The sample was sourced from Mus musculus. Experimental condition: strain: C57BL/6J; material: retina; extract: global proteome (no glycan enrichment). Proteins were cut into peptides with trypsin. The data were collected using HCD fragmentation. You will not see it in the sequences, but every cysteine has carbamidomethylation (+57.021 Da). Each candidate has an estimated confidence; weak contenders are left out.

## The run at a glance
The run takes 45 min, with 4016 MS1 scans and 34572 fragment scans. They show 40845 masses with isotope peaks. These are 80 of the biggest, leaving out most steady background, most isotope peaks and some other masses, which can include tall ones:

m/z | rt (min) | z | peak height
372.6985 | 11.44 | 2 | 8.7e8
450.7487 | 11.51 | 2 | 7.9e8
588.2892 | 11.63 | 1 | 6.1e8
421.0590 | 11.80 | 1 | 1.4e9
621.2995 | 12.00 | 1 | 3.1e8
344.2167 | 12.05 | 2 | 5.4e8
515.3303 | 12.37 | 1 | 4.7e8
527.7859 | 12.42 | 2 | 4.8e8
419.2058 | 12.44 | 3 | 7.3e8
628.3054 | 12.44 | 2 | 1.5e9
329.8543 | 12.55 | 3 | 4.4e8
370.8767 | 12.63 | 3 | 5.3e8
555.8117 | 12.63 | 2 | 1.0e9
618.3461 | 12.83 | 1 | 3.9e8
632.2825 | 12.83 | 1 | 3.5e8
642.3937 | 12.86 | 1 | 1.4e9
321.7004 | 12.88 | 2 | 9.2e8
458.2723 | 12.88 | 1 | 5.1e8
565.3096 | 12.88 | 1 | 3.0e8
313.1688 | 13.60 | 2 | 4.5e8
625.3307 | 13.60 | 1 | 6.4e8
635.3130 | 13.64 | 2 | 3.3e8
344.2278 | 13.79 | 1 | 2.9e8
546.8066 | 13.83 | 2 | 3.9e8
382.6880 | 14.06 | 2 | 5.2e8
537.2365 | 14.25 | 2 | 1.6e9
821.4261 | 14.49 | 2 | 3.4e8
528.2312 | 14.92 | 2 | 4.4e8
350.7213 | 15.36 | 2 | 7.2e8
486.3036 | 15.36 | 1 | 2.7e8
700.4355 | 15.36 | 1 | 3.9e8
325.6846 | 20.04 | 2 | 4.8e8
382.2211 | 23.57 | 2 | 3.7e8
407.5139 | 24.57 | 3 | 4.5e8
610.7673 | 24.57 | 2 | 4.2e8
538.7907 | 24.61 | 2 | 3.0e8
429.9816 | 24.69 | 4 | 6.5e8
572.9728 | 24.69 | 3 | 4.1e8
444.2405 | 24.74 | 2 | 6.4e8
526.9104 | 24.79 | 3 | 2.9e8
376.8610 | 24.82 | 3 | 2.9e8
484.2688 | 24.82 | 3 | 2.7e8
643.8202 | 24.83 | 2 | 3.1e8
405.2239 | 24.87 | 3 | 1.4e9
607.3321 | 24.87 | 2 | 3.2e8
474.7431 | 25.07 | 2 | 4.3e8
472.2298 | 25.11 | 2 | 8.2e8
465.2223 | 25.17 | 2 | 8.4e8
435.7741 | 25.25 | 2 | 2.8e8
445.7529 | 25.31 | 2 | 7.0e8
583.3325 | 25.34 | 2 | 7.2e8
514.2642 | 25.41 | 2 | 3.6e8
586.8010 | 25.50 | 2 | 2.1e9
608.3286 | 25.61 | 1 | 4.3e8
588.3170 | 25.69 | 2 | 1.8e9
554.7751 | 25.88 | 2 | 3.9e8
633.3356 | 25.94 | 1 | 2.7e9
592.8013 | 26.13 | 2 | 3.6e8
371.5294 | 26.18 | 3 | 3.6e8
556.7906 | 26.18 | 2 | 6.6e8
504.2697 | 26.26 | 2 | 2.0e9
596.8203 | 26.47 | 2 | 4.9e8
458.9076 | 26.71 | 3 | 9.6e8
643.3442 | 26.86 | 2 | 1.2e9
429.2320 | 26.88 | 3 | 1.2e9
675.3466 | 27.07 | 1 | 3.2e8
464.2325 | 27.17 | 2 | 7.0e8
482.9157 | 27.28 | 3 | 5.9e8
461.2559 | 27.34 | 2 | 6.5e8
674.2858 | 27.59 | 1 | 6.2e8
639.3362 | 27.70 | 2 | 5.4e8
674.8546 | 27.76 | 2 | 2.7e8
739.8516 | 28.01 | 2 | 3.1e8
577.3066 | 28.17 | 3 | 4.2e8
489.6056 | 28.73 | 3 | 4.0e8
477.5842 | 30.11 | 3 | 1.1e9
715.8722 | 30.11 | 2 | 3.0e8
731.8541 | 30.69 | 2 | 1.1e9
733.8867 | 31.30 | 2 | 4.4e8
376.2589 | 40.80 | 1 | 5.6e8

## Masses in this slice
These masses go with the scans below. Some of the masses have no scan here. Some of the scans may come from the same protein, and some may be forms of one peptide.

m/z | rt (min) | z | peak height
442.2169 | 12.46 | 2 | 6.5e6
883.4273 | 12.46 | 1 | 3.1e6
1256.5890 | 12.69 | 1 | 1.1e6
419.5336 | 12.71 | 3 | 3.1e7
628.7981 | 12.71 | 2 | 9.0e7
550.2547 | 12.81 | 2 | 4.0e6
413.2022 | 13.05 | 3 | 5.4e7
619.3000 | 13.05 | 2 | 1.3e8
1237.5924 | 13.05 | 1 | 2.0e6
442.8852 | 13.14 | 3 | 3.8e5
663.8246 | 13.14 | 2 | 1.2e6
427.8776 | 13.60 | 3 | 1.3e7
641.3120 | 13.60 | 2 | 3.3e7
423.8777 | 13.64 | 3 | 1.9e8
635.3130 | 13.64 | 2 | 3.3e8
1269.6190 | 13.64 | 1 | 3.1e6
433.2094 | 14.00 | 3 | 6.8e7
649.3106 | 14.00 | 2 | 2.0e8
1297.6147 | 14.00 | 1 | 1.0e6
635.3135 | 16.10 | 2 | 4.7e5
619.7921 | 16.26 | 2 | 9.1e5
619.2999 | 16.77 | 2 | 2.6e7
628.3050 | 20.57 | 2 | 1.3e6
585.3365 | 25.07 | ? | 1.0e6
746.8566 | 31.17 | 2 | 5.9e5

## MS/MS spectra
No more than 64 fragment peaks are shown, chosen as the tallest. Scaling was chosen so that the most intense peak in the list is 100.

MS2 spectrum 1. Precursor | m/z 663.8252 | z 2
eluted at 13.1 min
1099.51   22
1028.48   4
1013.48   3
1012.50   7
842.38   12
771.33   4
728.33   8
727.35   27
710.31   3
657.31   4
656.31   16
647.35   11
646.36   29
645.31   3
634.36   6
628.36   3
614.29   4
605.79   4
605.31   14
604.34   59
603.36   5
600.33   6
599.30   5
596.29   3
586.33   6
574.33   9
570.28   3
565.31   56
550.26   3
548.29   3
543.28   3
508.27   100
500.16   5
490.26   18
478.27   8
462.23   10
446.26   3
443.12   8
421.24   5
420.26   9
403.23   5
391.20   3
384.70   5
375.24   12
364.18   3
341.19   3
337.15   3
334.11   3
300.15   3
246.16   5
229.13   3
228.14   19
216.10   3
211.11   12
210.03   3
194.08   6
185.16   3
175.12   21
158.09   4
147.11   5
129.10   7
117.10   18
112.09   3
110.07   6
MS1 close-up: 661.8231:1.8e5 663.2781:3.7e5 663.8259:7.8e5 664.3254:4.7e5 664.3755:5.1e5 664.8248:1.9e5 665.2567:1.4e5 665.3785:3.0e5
Possible peptides:
1. VQSGLDAGHSERA 99%
Source protein: Alpha-crystallin A chain (Cryaa, P24622)
Peak labels: H immonium 110.07 | R-NH3 immonium 112.09 | b(2)-NH3 211.11 | b(2) 228.14 | y(2)-NH3 229.13 | y(2) 246.16 | y(7)^2+ 364.18 | y(4) 462.23 | y(11)^2+ 550.26 | y(5) 599.30 | y(12)^2+ 614.29 | y(6) 656.31 | y(7) 727.35 | y(8) 842.38 | y(11) 1099.51

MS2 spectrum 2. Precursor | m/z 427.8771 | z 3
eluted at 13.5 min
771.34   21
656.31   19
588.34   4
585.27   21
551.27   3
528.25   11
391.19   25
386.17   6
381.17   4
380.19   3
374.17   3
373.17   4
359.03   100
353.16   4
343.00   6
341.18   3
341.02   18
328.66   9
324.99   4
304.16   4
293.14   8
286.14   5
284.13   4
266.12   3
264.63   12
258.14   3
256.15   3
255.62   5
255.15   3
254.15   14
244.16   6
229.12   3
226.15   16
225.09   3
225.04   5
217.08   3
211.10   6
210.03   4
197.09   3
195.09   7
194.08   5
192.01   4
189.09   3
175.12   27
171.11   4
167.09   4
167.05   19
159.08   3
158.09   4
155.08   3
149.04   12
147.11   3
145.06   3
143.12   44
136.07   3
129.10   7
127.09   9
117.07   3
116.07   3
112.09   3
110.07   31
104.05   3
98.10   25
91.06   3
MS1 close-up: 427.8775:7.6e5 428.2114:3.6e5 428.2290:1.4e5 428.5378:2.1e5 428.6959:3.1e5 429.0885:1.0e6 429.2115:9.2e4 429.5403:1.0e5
Possible peptides:
1. (+26)-VQSGLDAGHSER 90%
Source protein: Alpha-crystallin A chain (Cryaa, P24622)
Peak labels: a(1) 98.10 | H immonium 110.07 | R-NH3 immonium 112.09 | SG-CO internal 117.07 | GL-CO internal 143.12 | SG internal 145.06 | y(1)-NH3 158.09 | GH-CO internal 167.09 | GL internal 171.11 | y(1) 175.12 | SE-CO internal 189.09 | GH internal 195.09 | SE internal 217.08 | a(2) 226.15 | LD internal 229.12 | b(2) 254.15 | y(4)-H2O^2+ 255.62 | SGL internal 258.14 | y(4)^2+ 264.63 | AGH internal 266.12 | y(5)-H2O^2+ 284.13 | GLD internal 286.14 | y(5)^2+ 293.14 | y(2) 304.16 | y(6)^2+ 328.66 | b(3) 341.18 | AGHS internal 353.16 | y(3)-NH3 374.17 | b(4)-H2O 380.19 | y(7)^2+ 386.17 | y(3) 391.19 | y(4) 528.25 | y(5) 585.27 | y(6) 656.31 | y(7) 771.34

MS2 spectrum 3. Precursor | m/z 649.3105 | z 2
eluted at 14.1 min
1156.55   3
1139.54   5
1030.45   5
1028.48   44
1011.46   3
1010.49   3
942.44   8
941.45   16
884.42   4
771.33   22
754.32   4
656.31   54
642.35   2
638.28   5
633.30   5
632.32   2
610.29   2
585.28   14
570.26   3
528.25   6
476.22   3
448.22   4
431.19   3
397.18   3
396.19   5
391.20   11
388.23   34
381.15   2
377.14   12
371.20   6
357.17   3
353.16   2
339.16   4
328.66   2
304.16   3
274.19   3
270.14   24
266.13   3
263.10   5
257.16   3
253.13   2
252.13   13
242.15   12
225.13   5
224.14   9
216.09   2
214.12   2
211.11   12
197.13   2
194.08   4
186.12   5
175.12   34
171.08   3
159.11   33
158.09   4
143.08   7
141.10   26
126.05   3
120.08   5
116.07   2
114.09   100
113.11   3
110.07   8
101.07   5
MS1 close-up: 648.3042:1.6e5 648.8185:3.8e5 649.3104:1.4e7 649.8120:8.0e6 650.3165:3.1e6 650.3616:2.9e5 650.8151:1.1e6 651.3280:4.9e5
Against scan 2, this peptide measures about 16.00 Da heavier. The peaks in common include scan 2's y(1), y(2), y(3), y(4), y(5), y(6), y(6)^2+ and y(7). Shifted by that mass: scan 2's b(2) to 270.14, b(3) to 357.17.
Possible peptides:
1. (ac)-VQSGLDAGHSER 90%
Source protein: Alpha-crystallin A chain (Cryaa, P24622)
Peak labels: Q immonium 101.07 | H immonium 110.07 | a(1) 114.09 | y(1)-NH3 158.09 | y(1) 175.12 | a(2) 242.15 | b(2)-H2O 252.13 | AGH internal 266.13 | b(2) 270.14 | y(2) 304.16 | y(6)^2+ 328.66 | b(3)-H2O 339.16 | AGHS internal 353.16 | b(3) 357.17 | DAGH internal 381.15 | y(3) 391.20 | b(4)-H2O 396.19 | b(4)-NH3 397.18 | y(4) 528.25 | y(11)-NH3^2+ 570.26 | y(5) 585.28 | y(6) 656.31 | y(7) 771.33 | y(8) 884.42 | y(9) 941.45 | y(10)-NH3 1011.46 | y(10) 1028.48 | y(11) 1156.55

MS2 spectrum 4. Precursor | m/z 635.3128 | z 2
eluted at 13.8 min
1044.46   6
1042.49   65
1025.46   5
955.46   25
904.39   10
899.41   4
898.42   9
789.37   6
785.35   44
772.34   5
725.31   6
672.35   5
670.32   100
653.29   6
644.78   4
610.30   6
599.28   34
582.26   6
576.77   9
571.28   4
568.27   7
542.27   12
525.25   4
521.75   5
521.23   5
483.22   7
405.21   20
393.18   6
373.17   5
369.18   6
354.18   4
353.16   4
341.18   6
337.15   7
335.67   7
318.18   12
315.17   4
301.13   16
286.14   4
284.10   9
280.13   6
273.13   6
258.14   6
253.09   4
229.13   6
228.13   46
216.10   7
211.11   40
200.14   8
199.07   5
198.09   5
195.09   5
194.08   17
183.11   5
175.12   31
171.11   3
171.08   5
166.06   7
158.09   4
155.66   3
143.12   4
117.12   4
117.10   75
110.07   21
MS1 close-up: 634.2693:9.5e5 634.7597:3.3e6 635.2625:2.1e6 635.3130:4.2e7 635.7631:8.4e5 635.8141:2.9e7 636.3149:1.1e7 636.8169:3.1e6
Compared with scan 1, the neutral mass is about 57.02 Da lighter. The peaks in common include scan 1's b(2). Shifted by that mass, divided by the ion's charge: that scan's y(4) to 405.21 (y(3) here), y(5) to 542.27 (y(4) here), y(6) to 599.28 (y(5) here), y(7) to 670.32 (y(6) here), y(7)^2+ to 335.67 (y(6)^2+ here).
Possible peptides:
1. VQSGLDAGHSE(me)R 90%
Source protein: Alpha-crystallin A chain (Cryaa, P24622)
Peak labels: H immonium 110.07 | GL-CO internal 143.12 | y(1)-NH3 158.09 | GL internal 171.11 | y(1) 175.12 | GH internal 195.09 | QS-H2O internal 198.09 | a(2) 200.14 | b(2)-NH3 211.11 | QS internal 216.10 | b(2) 228.13 | GLD internal 286.14 | b(3) 315.17 | y(2) 318.18 | y(6)^2+ 335.67 | b(4)-H2O 354.18 | SGLD internal 373.17 | y(7)^2+ 393.18 | y(3) 405.21 | y(10)^2+ 521.75 | y(4)-NH3 525.25 | y(4) 542.27 | y(11)-H2O^2+ 576.77 | y(5)-NH3 582.26 | y(5) 599.28 | y(6)-NH3 653.29 | y(6) 670.32 | y(7) 785.35 | y(8) 898.42 | y(9) 955.46 | y(10)-NH3 1025.46 | y(10) 1042.49

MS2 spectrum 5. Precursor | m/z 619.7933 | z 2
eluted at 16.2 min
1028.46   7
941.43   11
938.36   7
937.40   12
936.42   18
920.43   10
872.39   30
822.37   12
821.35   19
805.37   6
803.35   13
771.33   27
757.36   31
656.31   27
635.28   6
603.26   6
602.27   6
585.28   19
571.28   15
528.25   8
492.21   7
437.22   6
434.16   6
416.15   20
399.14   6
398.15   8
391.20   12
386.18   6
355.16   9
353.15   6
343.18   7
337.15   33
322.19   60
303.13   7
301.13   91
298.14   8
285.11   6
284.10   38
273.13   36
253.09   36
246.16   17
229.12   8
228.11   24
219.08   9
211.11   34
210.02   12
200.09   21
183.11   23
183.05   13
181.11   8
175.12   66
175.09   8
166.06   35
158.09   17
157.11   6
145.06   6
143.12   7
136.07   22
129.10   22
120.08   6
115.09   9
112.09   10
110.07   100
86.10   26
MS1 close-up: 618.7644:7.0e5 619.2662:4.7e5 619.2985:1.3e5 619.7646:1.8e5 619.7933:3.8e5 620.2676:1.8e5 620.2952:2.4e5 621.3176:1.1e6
Compared with scan 2, the neutral mass is about 43.04 Da lighter. The peaks in common include that scan's y(1), y(3), y(4), y(5), y(6), y(7) and y(7)^2+. Shifted by that mass: that scan's b(2) to 211.11, b(3) to 298.14.
Possible peptides:
1. VQ(-nh3)SGLDAGHSER 75%
Source protein: Alpha-crystallin A chain (Cryaa, P24622), if the peptide is right
Peak labels: L/I immonium 86.10 | H immonium 110.07 | R-NH3 immonium 112.09 | y(1)-NH3 158.09 | y(1) 175.12 | a(2) 183.11 | b(2) 211.11 | b(3) 298.14 | b(4)-H2O 337.15 | AGHS internal 353.15 | b(4) 355.16 | y(7)^2+ 386.18 | y(3) 391.20 | y(4) 528.25 | y(5) 585.28 | y(6) 656.31 | y(7) 771.33 | y(9) 941.43 | y(10) 1028.46

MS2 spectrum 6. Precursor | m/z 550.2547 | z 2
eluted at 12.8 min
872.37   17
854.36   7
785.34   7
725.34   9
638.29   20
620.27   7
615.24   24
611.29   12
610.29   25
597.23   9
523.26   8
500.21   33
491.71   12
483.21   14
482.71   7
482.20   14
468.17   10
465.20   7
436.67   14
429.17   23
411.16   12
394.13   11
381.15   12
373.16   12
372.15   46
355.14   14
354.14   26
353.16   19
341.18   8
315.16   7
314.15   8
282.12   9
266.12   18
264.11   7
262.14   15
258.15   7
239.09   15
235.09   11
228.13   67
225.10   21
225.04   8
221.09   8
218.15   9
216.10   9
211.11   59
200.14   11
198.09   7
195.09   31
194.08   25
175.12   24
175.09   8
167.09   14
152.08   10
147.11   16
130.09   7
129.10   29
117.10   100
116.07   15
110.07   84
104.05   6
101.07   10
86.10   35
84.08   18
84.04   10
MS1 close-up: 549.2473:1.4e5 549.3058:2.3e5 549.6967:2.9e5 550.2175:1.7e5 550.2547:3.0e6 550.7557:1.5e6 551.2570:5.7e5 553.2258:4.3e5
Compared with scan 1, the neutral mass is about 227.14 Da lighter. The peaks in common include scan 1's b(2). Moved by the same mass: that scan's y(4) to 235.09 (y(2) here), y(5) to 372.15 (y(3) here), y(6) to 429.17 (y(4) here), y(7) to 500.21 (y(5) here), y(8) to 615.24 (y(6) here).
Possible peptides:
1. VQSGLDAGHSE 99%
Source protein: Alpha-crystallin A chain (Cryaa, P24622)
Peak labels: E-H2O immonium 84.04 | L/I immonium 86.10 | Q immonium 101.07 | H immonium 110.07 | GH-CO internal 167.09 | GH internal 195.09 | QS-H2O internal 198.09 | a(2) 200.14 | b(2)-NH3 211.11 | QS internal 216.10 | HS internal 225.10 | b(2) 228.13 | y(2) 235.09 | SGL internal 258.15 | GHS-H2O internal 264.11 | AGH internal 266.12 | GHS internal 282.12 | b(3) 315.16 | AGHS internal 353.16 | y(3)-H2O 354.14 | y(3) 372.15 | DAGH internal 381.15 | y(4)-H2O 411.16 | y(4) 429.17 | y(5)-H2O 482.20 | y(10)-H2O^2+ 491.71 | y(5) 500.21 | y(6)-H2O 597.23 | y(6) 615.24 | y(8) 785.34 | y(9)-H2O 854.36 | y(9) 872.37

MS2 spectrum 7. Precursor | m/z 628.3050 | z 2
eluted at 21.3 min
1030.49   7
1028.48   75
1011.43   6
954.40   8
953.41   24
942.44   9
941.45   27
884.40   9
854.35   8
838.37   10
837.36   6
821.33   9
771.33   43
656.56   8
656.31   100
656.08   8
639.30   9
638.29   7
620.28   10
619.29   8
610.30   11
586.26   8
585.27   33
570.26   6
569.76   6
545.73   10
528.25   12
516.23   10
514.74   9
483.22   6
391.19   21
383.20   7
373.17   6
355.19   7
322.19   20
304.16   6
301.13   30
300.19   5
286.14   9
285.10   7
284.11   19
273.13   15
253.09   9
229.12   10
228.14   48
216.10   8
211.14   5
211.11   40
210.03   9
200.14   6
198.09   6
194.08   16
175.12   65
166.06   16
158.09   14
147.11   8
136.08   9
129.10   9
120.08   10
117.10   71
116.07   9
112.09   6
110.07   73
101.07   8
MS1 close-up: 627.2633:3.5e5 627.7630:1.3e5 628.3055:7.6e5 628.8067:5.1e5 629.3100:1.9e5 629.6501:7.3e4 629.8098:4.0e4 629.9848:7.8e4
Compared with scan 4, the neutral mass is about 14.02 Da lighter. The peaks in common include scan 4's b(2) and y(1). Moved by the same mass: that scan's y(2) to 304.16, y(3) to 391.19, y(4) to 528.25, y(5) to 585.27, y(6) to 656.31.
Possible peptides:
1. VQSGLDAGHSER 99%
Source protein: Alpha-crystallin A chain (Cryaa, P24622)
Peak labels: Q immonium 101.07 | H immonium 110.07 | R-NH3 immonium 112.09 | y(1)-NH3 158.09 | y(1) 175.12 | QS-H2O internal 198.09 | a(2) 200.14 | b(2)-NH3 211.11 | QS internal 216.10 | b(2) 228.14 | y(2) 304.16 | SGLD internal 373.17 | y(3) 391.19 | y(10)^2+ 514.74 | y(4) 528.25 | y(11)-H2O^2+ 569.76 | y(11)-NH3^2+ 570.26 | y(5) 585.27 | p-H2O^2+ 619.29 | y(6)-H2O 638.29 | y(6) 656.31 | y(7) 771.33 | y(9) 941.45 | y(10) 1028.48

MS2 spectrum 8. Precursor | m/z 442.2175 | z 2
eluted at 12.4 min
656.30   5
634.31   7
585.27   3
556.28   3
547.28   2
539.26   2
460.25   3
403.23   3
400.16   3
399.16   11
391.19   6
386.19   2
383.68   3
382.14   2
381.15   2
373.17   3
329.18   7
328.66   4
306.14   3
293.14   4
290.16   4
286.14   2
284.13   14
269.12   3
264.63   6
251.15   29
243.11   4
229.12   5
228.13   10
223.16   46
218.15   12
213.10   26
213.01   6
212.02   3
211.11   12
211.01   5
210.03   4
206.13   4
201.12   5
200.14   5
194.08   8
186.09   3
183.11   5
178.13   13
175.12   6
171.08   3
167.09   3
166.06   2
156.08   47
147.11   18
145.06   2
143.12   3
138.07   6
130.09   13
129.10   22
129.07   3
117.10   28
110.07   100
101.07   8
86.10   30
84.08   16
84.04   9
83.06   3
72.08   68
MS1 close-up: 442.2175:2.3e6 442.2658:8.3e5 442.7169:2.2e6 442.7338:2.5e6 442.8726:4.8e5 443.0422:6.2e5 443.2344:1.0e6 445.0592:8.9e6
Compared with scan 6, this peptide measures about 216.07 Da lighter. Shared peaks include that scan's b(2). Moved by the same mass: scan 6's y(3) to 156.08 (y(1) here), y(4) to 213.10 (y(2) here), y(5) to 284.13 (y(3) here), y(6) to 399.16 (y(4) here), y(9) to 656.30 (y(7) here).
Possible peptides:
1. VQSGLDAGH 95%
Source protein: Alpha-crystallin A chain (Cryaa, P24622)
Peak labels: V immonium 72.08 | Q-NH3 immonium 84.04 | L/I immonium 86.10 | Q immonium 101.07 | H immonium 110.07 | y(1)-H2O 138.07 | SG internal 145.06 | y(1) 156.08 | a(2) 200.14 | LD-CO internal 201.12 | b(2)-NH3 211.11 | y(2) 213.10 | b(2) 228.13 | LD internal 229.12 | y(3) 284.13 | GLD internal 286.14 | y(7)^2+ 328.66 | SGLD internal 373.17 | y(4)-H2O 381.15 | y(8)-H2O^2+ 383.68 | y(4) 399.16 | y(7) 656.30

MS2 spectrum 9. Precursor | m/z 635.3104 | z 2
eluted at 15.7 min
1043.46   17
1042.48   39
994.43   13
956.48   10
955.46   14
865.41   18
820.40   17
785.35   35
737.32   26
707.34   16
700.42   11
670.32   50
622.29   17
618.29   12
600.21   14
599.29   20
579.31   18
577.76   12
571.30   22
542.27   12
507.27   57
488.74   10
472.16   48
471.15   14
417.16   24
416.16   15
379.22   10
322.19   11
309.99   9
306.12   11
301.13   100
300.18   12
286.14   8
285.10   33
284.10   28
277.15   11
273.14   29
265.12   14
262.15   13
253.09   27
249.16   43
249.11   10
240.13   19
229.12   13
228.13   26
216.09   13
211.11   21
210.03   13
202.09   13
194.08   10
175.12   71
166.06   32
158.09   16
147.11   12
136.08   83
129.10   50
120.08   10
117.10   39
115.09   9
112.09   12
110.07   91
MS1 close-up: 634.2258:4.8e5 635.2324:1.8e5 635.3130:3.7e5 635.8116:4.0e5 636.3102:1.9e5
The same precursor as scan 4, but 2 min later. The peaks in common include scan 4's y(1), y(4), y(5), y(6), y(7), y(9) and y(10).
Possible peptides:
1. VQSGLDAGHSE(me)R 85%
Source protein: Alpha-crystallin A chain (Cryaa, P24622)
Peak labels: H immonium 110.07 | R-NH3 immonium 112.09 | y(1)-NH3 158.09 | y(1) 175.12 | b(2)-NH3 211.11 | y(4) 542.27 | y(5) 599.29 | y(6) 670.32 | y(7) 785.35 | b(9) 865.41 | y(9) 955.46 | y(10) 1042.48

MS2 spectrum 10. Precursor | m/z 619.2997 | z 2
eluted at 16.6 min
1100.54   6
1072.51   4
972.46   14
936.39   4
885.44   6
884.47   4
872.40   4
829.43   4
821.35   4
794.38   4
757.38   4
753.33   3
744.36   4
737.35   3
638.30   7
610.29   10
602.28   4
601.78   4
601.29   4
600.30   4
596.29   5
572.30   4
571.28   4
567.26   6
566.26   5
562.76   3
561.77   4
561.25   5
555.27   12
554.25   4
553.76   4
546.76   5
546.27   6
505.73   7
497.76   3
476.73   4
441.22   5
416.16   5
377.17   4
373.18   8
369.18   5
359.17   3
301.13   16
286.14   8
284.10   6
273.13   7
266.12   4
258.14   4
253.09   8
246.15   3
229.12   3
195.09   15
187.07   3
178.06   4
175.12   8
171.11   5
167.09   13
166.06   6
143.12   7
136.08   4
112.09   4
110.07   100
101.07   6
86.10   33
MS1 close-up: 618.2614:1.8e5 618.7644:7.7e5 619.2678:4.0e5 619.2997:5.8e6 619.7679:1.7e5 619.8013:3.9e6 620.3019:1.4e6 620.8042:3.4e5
Possible peptides:
1. VQSGLDAGHSE(-h2o)R 35%
2. VQSGLDAGHS(-h2o)ER 20%
These differ only in where the modification sits.
Source protein: Alpha-crystallin A chain (Cryaa, P24622), if the peptide is right
Peak labels, taking the likeliest candidate: L/I immonium 86.10 | Q immonium 101.07 | H immonium 110.07 | R-NH3 immonium 112.09 | GL-CO internal 143.12 | GH-CO internal 167.09 | GL internal 171.11 | y(1) 175.12 | DA internal 187.07 | GH internal 195.09 | LD internal 229.12 | SGL internal 258.14 | AGH internal 266.12 | GLD internal 286.14 | y(3) 373.18 | y(7)^2+ 377.17 | b(10)^2+ 476.73 | y(10)^2+ 505.73 | y(11)-NH3^2+ 561.25 | y(5) 567.26 | a(6) 572.30 | b(6) 600.30 | p-H2O^2+ 610.29 | y(6) 638.30 | y(7) 753.33

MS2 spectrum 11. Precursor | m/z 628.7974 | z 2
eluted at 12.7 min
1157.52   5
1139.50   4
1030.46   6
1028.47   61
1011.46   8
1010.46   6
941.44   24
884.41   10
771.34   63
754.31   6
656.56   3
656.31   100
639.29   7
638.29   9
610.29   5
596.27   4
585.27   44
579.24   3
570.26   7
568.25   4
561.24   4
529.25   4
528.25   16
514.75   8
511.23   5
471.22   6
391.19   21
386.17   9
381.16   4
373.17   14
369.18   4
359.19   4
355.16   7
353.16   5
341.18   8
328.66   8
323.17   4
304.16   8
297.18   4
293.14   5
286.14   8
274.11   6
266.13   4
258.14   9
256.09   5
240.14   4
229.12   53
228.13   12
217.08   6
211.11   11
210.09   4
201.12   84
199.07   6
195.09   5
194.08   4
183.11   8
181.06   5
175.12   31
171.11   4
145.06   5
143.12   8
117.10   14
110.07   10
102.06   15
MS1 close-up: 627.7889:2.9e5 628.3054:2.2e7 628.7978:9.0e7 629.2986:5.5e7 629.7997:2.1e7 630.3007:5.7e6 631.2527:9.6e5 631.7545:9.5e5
Relative to scan 7, the neutral mass is about 0.98 Da heavier. Shared peaks include scan 7's y(3), y(4), y(5), y(6), y(7), y(9), y(10) and y(10)^2+. Shifted by that mass: that scan's b(2) to 229.12.
Possible peptides:
1. VQ(deam)SGLDAGHSER 99%
Source protein: Alpha-crystallin A chain (Cryaa, P24622)
Peak labels: E immonium 102.06 | H immonium 110.07 | SG internal 145.06 | y(1) 175.12 | GH internal 195.09 | a(2) 201.12 | b(2)-H2O 211.11 | Q(deam)S internal 217.08 | b(2) 229.12 | SGL-H2O internal 240.14 | Q(deam)SG-H2O internal 256.09 | SGL internal 258.14 | AGH internal 266.13 | Q(deam)SG internal 274.11 | y(2) 304.16 | y(6)^2+ 328.66 | AGHS internal 353.16 | b(4)-H2O 355.16 | b(4) 373.17 | y(7)^2+ 386.17 | y(3) 391.19 | y(9)^2+ 471.22 | y(4)-NH3 511.23 | y(10)^2+ 514.75 | y(4) 528.25 | y(5)-NH3 568.25 | y(11)-H2O^2+ 570.26 | y(5) 585.27 | y(6)-H2O 638.29 | y(6)-NH3 639.29 | y(6) 656.31 | y(7)-NH3 754.31 | y(7) 771.34 | y(8) 884.41 | y(9) 941.44 | y(10)-H2O 1010.46 | y(10)-NH3 1011.46 | y(10) 1028.47 | y(11)-H2O 1139.50 | y(11) 1157.52

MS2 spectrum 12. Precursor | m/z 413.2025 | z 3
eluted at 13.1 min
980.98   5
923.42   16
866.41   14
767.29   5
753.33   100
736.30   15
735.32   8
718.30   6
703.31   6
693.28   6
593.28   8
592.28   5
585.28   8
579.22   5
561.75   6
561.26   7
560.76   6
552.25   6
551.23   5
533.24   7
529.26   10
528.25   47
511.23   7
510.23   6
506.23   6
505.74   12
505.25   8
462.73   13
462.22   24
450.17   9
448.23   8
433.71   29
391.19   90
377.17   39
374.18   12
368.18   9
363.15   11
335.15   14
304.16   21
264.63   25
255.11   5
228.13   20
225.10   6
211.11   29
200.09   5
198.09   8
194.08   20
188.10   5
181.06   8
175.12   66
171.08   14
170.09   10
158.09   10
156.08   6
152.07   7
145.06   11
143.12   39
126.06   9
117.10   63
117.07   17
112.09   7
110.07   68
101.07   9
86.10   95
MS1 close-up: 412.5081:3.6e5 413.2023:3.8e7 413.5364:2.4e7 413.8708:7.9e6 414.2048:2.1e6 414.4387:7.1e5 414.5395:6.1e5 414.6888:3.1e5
Compared with scan 7, this peptide measures about 18.01 Da lighter. Recurring here: scan 7's b(2), y(1), y(2), y(3), y(4) and y(5). Shifted by that mass, divided by the ion's charge: that scan's y(7) to 753.33, y(9) to 923.42, y(10)^2+ to 505.74.
Possible peptides:
1. VQSGLD(-h2o)AGHSER 90%
Source protein: Alpha-crystallin A chain (Cryaa, P24622)
Peak labels: L/I immonium 86.10 | Q immonium 101.07 | H immonium 110.07 | R-NH3 immonium 112.09 | SG-CO internal 117.07 | SG internal 145.06 | y(1)-NH3 158.09 | y(1) 175.12 | b(2)-NH3 211.11 | HS internal 225.10 | b(2) 228.13 | y(4)^2+ 264.63 | y(2) 304.16 | y(7)^2+ 377.17 | y(3) 391.19 | y(8)^2+ 433.71 | y(9)^2+ 462.22 | y(10)^2+ 505.74 | y(4)-NH3 511.23 | y(4) 528.25 | y(11)-H2O^2+ 560.76 | y(5) 585.28 | y(7)-H2O 735.32 | y(7)-NH3 736.30 | y(7) 753.33 | y(8) 866.41 | y(9) 923.42

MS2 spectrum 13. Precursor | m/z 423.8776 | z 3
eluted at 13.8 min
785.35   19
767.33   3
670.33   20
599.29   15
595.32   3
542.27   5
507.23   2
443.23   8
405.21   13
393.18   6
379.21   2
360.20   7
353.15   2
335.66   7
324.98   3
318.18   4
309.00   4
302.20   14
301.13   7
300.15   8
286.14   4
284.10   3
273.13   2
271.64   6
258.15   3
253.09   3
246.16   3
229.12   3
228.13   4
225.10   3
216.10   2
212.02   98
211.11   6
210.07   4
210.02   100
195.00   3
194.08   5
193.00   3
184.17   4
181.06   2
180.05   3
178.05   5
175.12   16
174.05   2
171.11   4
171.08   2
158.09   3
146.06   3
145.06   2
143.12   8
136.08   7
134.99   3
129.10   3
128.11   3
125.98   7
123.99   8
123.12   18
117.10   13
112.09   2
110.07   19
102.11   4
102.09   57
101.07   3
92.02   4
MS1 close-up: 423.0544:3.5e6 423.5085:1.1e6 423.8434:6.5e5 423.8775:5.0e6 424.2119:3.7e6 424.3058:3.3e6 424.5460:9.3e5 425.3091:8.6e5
Same neutral mass as scan 4, at another charge and at about the same time. The peaks in common include that scan's y(2), y(3), y(4), y(5), y(6), y(6)^2+, y(7) and y(7)^2+.
Possible peptides:
1. VQSGLDAGHSE(me)R 90%
Source protein: Alpha-crystallin A chain (Cryaa, P24622)
Peak labels: Q immonium 101.07 | H immonium 110.07 | R-NH3 immonium 112.09 | y(1)-NH3 158.09 | y(1) 175.12 | b(2)-NH3 211.11 | b(2) 228.13 | SGL internal 258.15 | y(4)^2+ 271.64 | GLD internal 286.14 | y(5)^2+ 300.15 | y(2) 318.18 | y(6)^2+ 335.66 | AGHS internal 353.15 | y(7)^2+ 393.18 | y(3) 405.21 | y(4) 542.27 | y(5) 599.29 | y(6) 670.33 | y(7)-H2O 767.33 | y(7) 785.35

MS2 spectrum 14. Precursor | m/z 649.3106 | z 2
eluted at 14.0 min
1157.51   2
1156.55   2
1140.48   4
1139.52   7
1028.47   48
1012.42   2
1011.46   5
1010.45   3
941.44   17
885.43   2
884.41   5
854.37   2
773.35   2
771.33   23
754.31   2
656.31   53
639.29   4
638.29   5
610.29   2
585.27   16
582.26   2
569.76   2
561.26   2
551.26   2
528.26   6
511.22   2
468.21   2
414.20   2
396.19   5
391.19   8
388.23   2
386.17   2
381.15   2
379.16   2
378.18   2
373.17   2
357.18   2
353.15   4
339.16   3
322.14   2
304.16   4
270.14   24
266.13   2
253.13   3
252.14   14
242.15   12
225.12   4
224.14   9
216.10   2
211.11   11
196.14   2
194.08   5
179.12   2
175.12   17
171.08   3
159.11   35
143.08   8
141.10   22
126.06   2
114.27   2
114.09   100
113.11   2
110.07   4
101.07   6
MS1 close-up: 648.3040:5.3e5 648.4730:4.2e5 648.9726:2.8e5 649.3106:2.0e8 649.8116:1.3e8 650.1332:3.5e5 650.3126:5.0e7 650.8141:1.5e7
Same precursor as scan 3 and at about the same time. The peaks in common include scan 3's y(3), y(4), y(5), y(6), y(7), y(8), y(9) and y(10).
Possible peptides:
1. (ac)-VQSGLDAGHSER 90%
Source protein: Alpha-crystallin A chain (Cryaa, P24622)
Peak labels: Q immonium 101.07 | H immonium 110.07 | a(1) 114.09 | y(1) 175.12 | QS internal 216.10 | a(2) 242.15 | b(2)-H2O 252.14 | AGH internal 266.13 | b(2) 270.14 | y(2) 304.16 | b(3)-H2O 339.16 | AGHS internal 353.15 | b(3) 357.18 | DAGH internal 381.15 | y(7)^2+ 386.17 | y(3) 391.19 | b(4)-H2O 396.19 | b(4) 414.20 | y(4)-NH3 511.22 | y(4) 528.26 | y(11)-H2O^2+ 569.76 | y(5) 585.27 | y(6)-H2O 638.29 | y(6)-NH3 639.29 | y(6) 656.31 | y(7)-NH3 754.31 | y(7) 771.33 | y(8) 884.41 | y(9) 941.44 | y(10)-H2O 1010.45 | y(10)-NH3 1011.46 | y(10) 1028.47 | y(11)-NH3 1139.52

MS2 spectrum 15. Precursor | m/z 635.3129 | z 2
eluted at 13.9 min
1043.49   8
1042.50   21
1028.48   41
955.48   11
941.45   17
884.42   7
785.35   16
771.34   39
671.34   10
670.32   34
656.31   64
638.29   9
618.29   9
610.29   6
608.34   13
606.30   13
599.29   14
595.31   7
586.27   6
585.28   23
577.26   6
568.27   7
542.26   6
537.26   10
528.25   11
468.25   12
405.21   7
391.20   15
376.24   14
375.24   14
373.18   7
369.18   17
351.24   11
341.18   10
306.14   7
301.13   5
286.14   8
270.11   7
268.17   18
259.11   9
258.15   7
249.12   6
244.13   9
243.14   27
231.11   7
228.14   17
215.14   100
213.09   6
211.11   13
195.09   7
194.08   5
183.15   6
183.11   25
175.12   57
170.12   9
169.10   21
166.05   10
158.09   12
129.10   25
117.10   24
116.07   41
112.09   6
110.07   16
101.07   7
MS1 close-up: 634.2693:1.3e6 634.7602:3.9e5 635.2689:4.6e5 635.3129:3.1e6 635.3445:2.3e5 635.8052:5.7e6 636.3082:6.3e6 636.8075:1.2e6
Possible peptides: no confident match

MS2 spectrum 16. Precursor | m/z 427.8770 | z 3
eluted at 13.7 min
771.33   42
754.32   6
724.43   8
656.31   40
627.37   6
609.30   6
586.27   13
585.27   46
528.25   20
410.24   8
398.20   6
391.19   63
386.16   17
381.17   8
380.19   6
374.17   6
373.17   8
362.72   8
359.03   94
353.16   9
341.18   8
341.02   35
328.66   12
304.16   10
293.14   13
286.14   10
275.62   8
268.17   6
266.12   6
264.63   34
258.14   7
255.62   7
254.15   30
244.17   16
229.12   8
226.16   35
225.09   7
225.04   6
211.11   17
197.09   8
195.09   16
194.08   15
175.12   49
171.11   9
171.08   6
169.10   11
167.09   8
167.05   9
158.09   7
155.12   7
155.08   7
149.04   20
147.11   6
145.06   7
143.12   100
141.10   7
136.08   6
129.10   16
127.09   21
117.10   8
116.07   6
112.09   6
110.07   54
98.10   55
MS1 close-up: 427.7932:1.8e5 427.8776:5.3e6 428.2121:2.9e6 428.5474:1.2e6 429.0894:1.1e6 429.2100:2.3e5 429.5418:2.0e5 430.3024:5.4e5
Same precursor as scan 2 and at about the same time. Shared peaks include that scan's y(3), y(4), y(4)^2+, y(5), y(5)^2+, y(6), y(6)^2+ and y(7).
Possible peptides:
1. (+26)-VQSGLDAGHSER 90%
Source protein: Alpha-crystallin A chain (Cryaa, P24622)
Peak labels: a(1) 98.10 | H immonium 110.07 | R-NH3 immonium 112.09 | GL-CO internal 143.12 | SG internal 145.06 | y(1)-NH3 158.09 | GH-CO internal 167.09 | GL internal 171.11 | y(1) 175.12 | GH internal 195.09 | a(2) 226.16 | LD internal 229.12 | b(2) 254.15 | y(4)-H2O^2+ 255.62 | SGL internal 258.14 | y(4)^2+ 264.63 | AGH internal 266.12 | GLD internal 286.14 | y(5)^2+ 293.14 | y(2) 304.16 | y(6)^2+ 328.66 | b(3) 341.18 | AGHS internal 353.16 | SGLD internal 373.17 | y(3)-NH3 374.17 | b(4)-H2O 380.19 | b(4)-NH3 381.17 | y(3) 391.19 | b(4) 398.20 | y(4) 528.25 | y(5) 585.27 | b(6)-NH3 609.30 | y(6) 656.31 | y(7)-NH3 754.32 | y(7) 771.33

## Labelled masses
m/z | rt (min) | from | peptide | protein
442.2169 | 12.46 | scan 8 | VQSGLDAGH | Cryaa
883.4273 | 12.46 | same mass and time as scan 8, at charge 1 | VQSGLDAGH | Cryaa
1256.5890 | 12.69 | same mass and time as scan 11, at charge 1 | VQ(deam)SGLDAGHSER | Cryaa
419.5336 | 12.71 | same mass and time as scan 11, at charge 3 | VQ(deam)SGLDAGHSER | Cryaa
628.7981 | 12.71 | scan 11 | VQ(deam)SGLDAGHSER | Cryaa
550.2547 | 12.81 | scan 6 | VQSGLDAGHSE | Cryaa
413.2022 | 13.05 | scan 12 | VQSGLD(-h2o)AGHSER | Cryaa
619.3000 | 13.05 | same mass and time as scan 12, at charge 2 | VQSGLD(-h2o)AGHSER | Cryaa
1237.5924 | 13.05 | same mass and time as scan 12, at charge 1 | VQSGLD(-h2o)AGHSER | Cryaa
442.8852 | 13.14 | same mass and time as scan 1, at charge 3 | VQSGLDAGHSERA | Cryaa
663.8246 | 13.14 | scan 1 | VQSGLDAGHSERA | Cryaa
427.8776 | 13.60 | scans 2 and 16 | (+26)-VQSGLDAGHSER | Cryaa
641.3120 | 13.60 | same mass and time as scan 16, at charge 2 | (+26)-VQSGLDAGHSER | Cryaa
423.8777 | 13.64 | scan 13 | VQSGLDAGHSE(me)R | Cryaa
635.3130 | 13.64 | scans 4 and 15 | VQSGLDAGHSE(me)R | Cryaa
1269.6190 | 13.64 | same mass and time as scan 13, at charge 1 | VQSGLDAGHSE(me)R | Cryaa
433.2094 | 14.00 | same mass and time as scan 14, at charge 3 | (ac)-VQSGLDAGHSER | Cryaa
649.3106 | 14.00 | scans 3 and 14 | (ac)-VQSGLDAGHSER | Cryaa
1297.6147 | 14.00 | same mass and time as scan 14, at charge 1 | (ac)-VQSGLDAGHSER | Cryaa
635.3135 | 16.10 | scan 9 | VQSGLDAGHSE(me)R | Cryaa
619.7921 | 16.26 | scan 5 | VQ(-nh3)SGLDAGHSER (uncertain) | Cryaa, if the peptide is right
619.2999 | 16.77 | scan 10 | VQSGLDAGHSE(-h2o)R (only a guess) | Cryaa, if the peptide is right
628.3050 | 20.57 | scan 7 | VQSGLDAGHSER | Cryaa
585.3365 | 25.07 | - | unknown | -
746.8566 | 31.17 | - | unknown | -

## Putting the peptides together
- Scans 1, 2, 3, 4, 6, 7, 8, 9, 11, 12, 13, 14 and 16: 4 peptides of Alpha-crystallin A chain (Cryaa, P24622). These scans cover residues 169-181 of its 196 residues. Scans 5 and 10 may belong here too.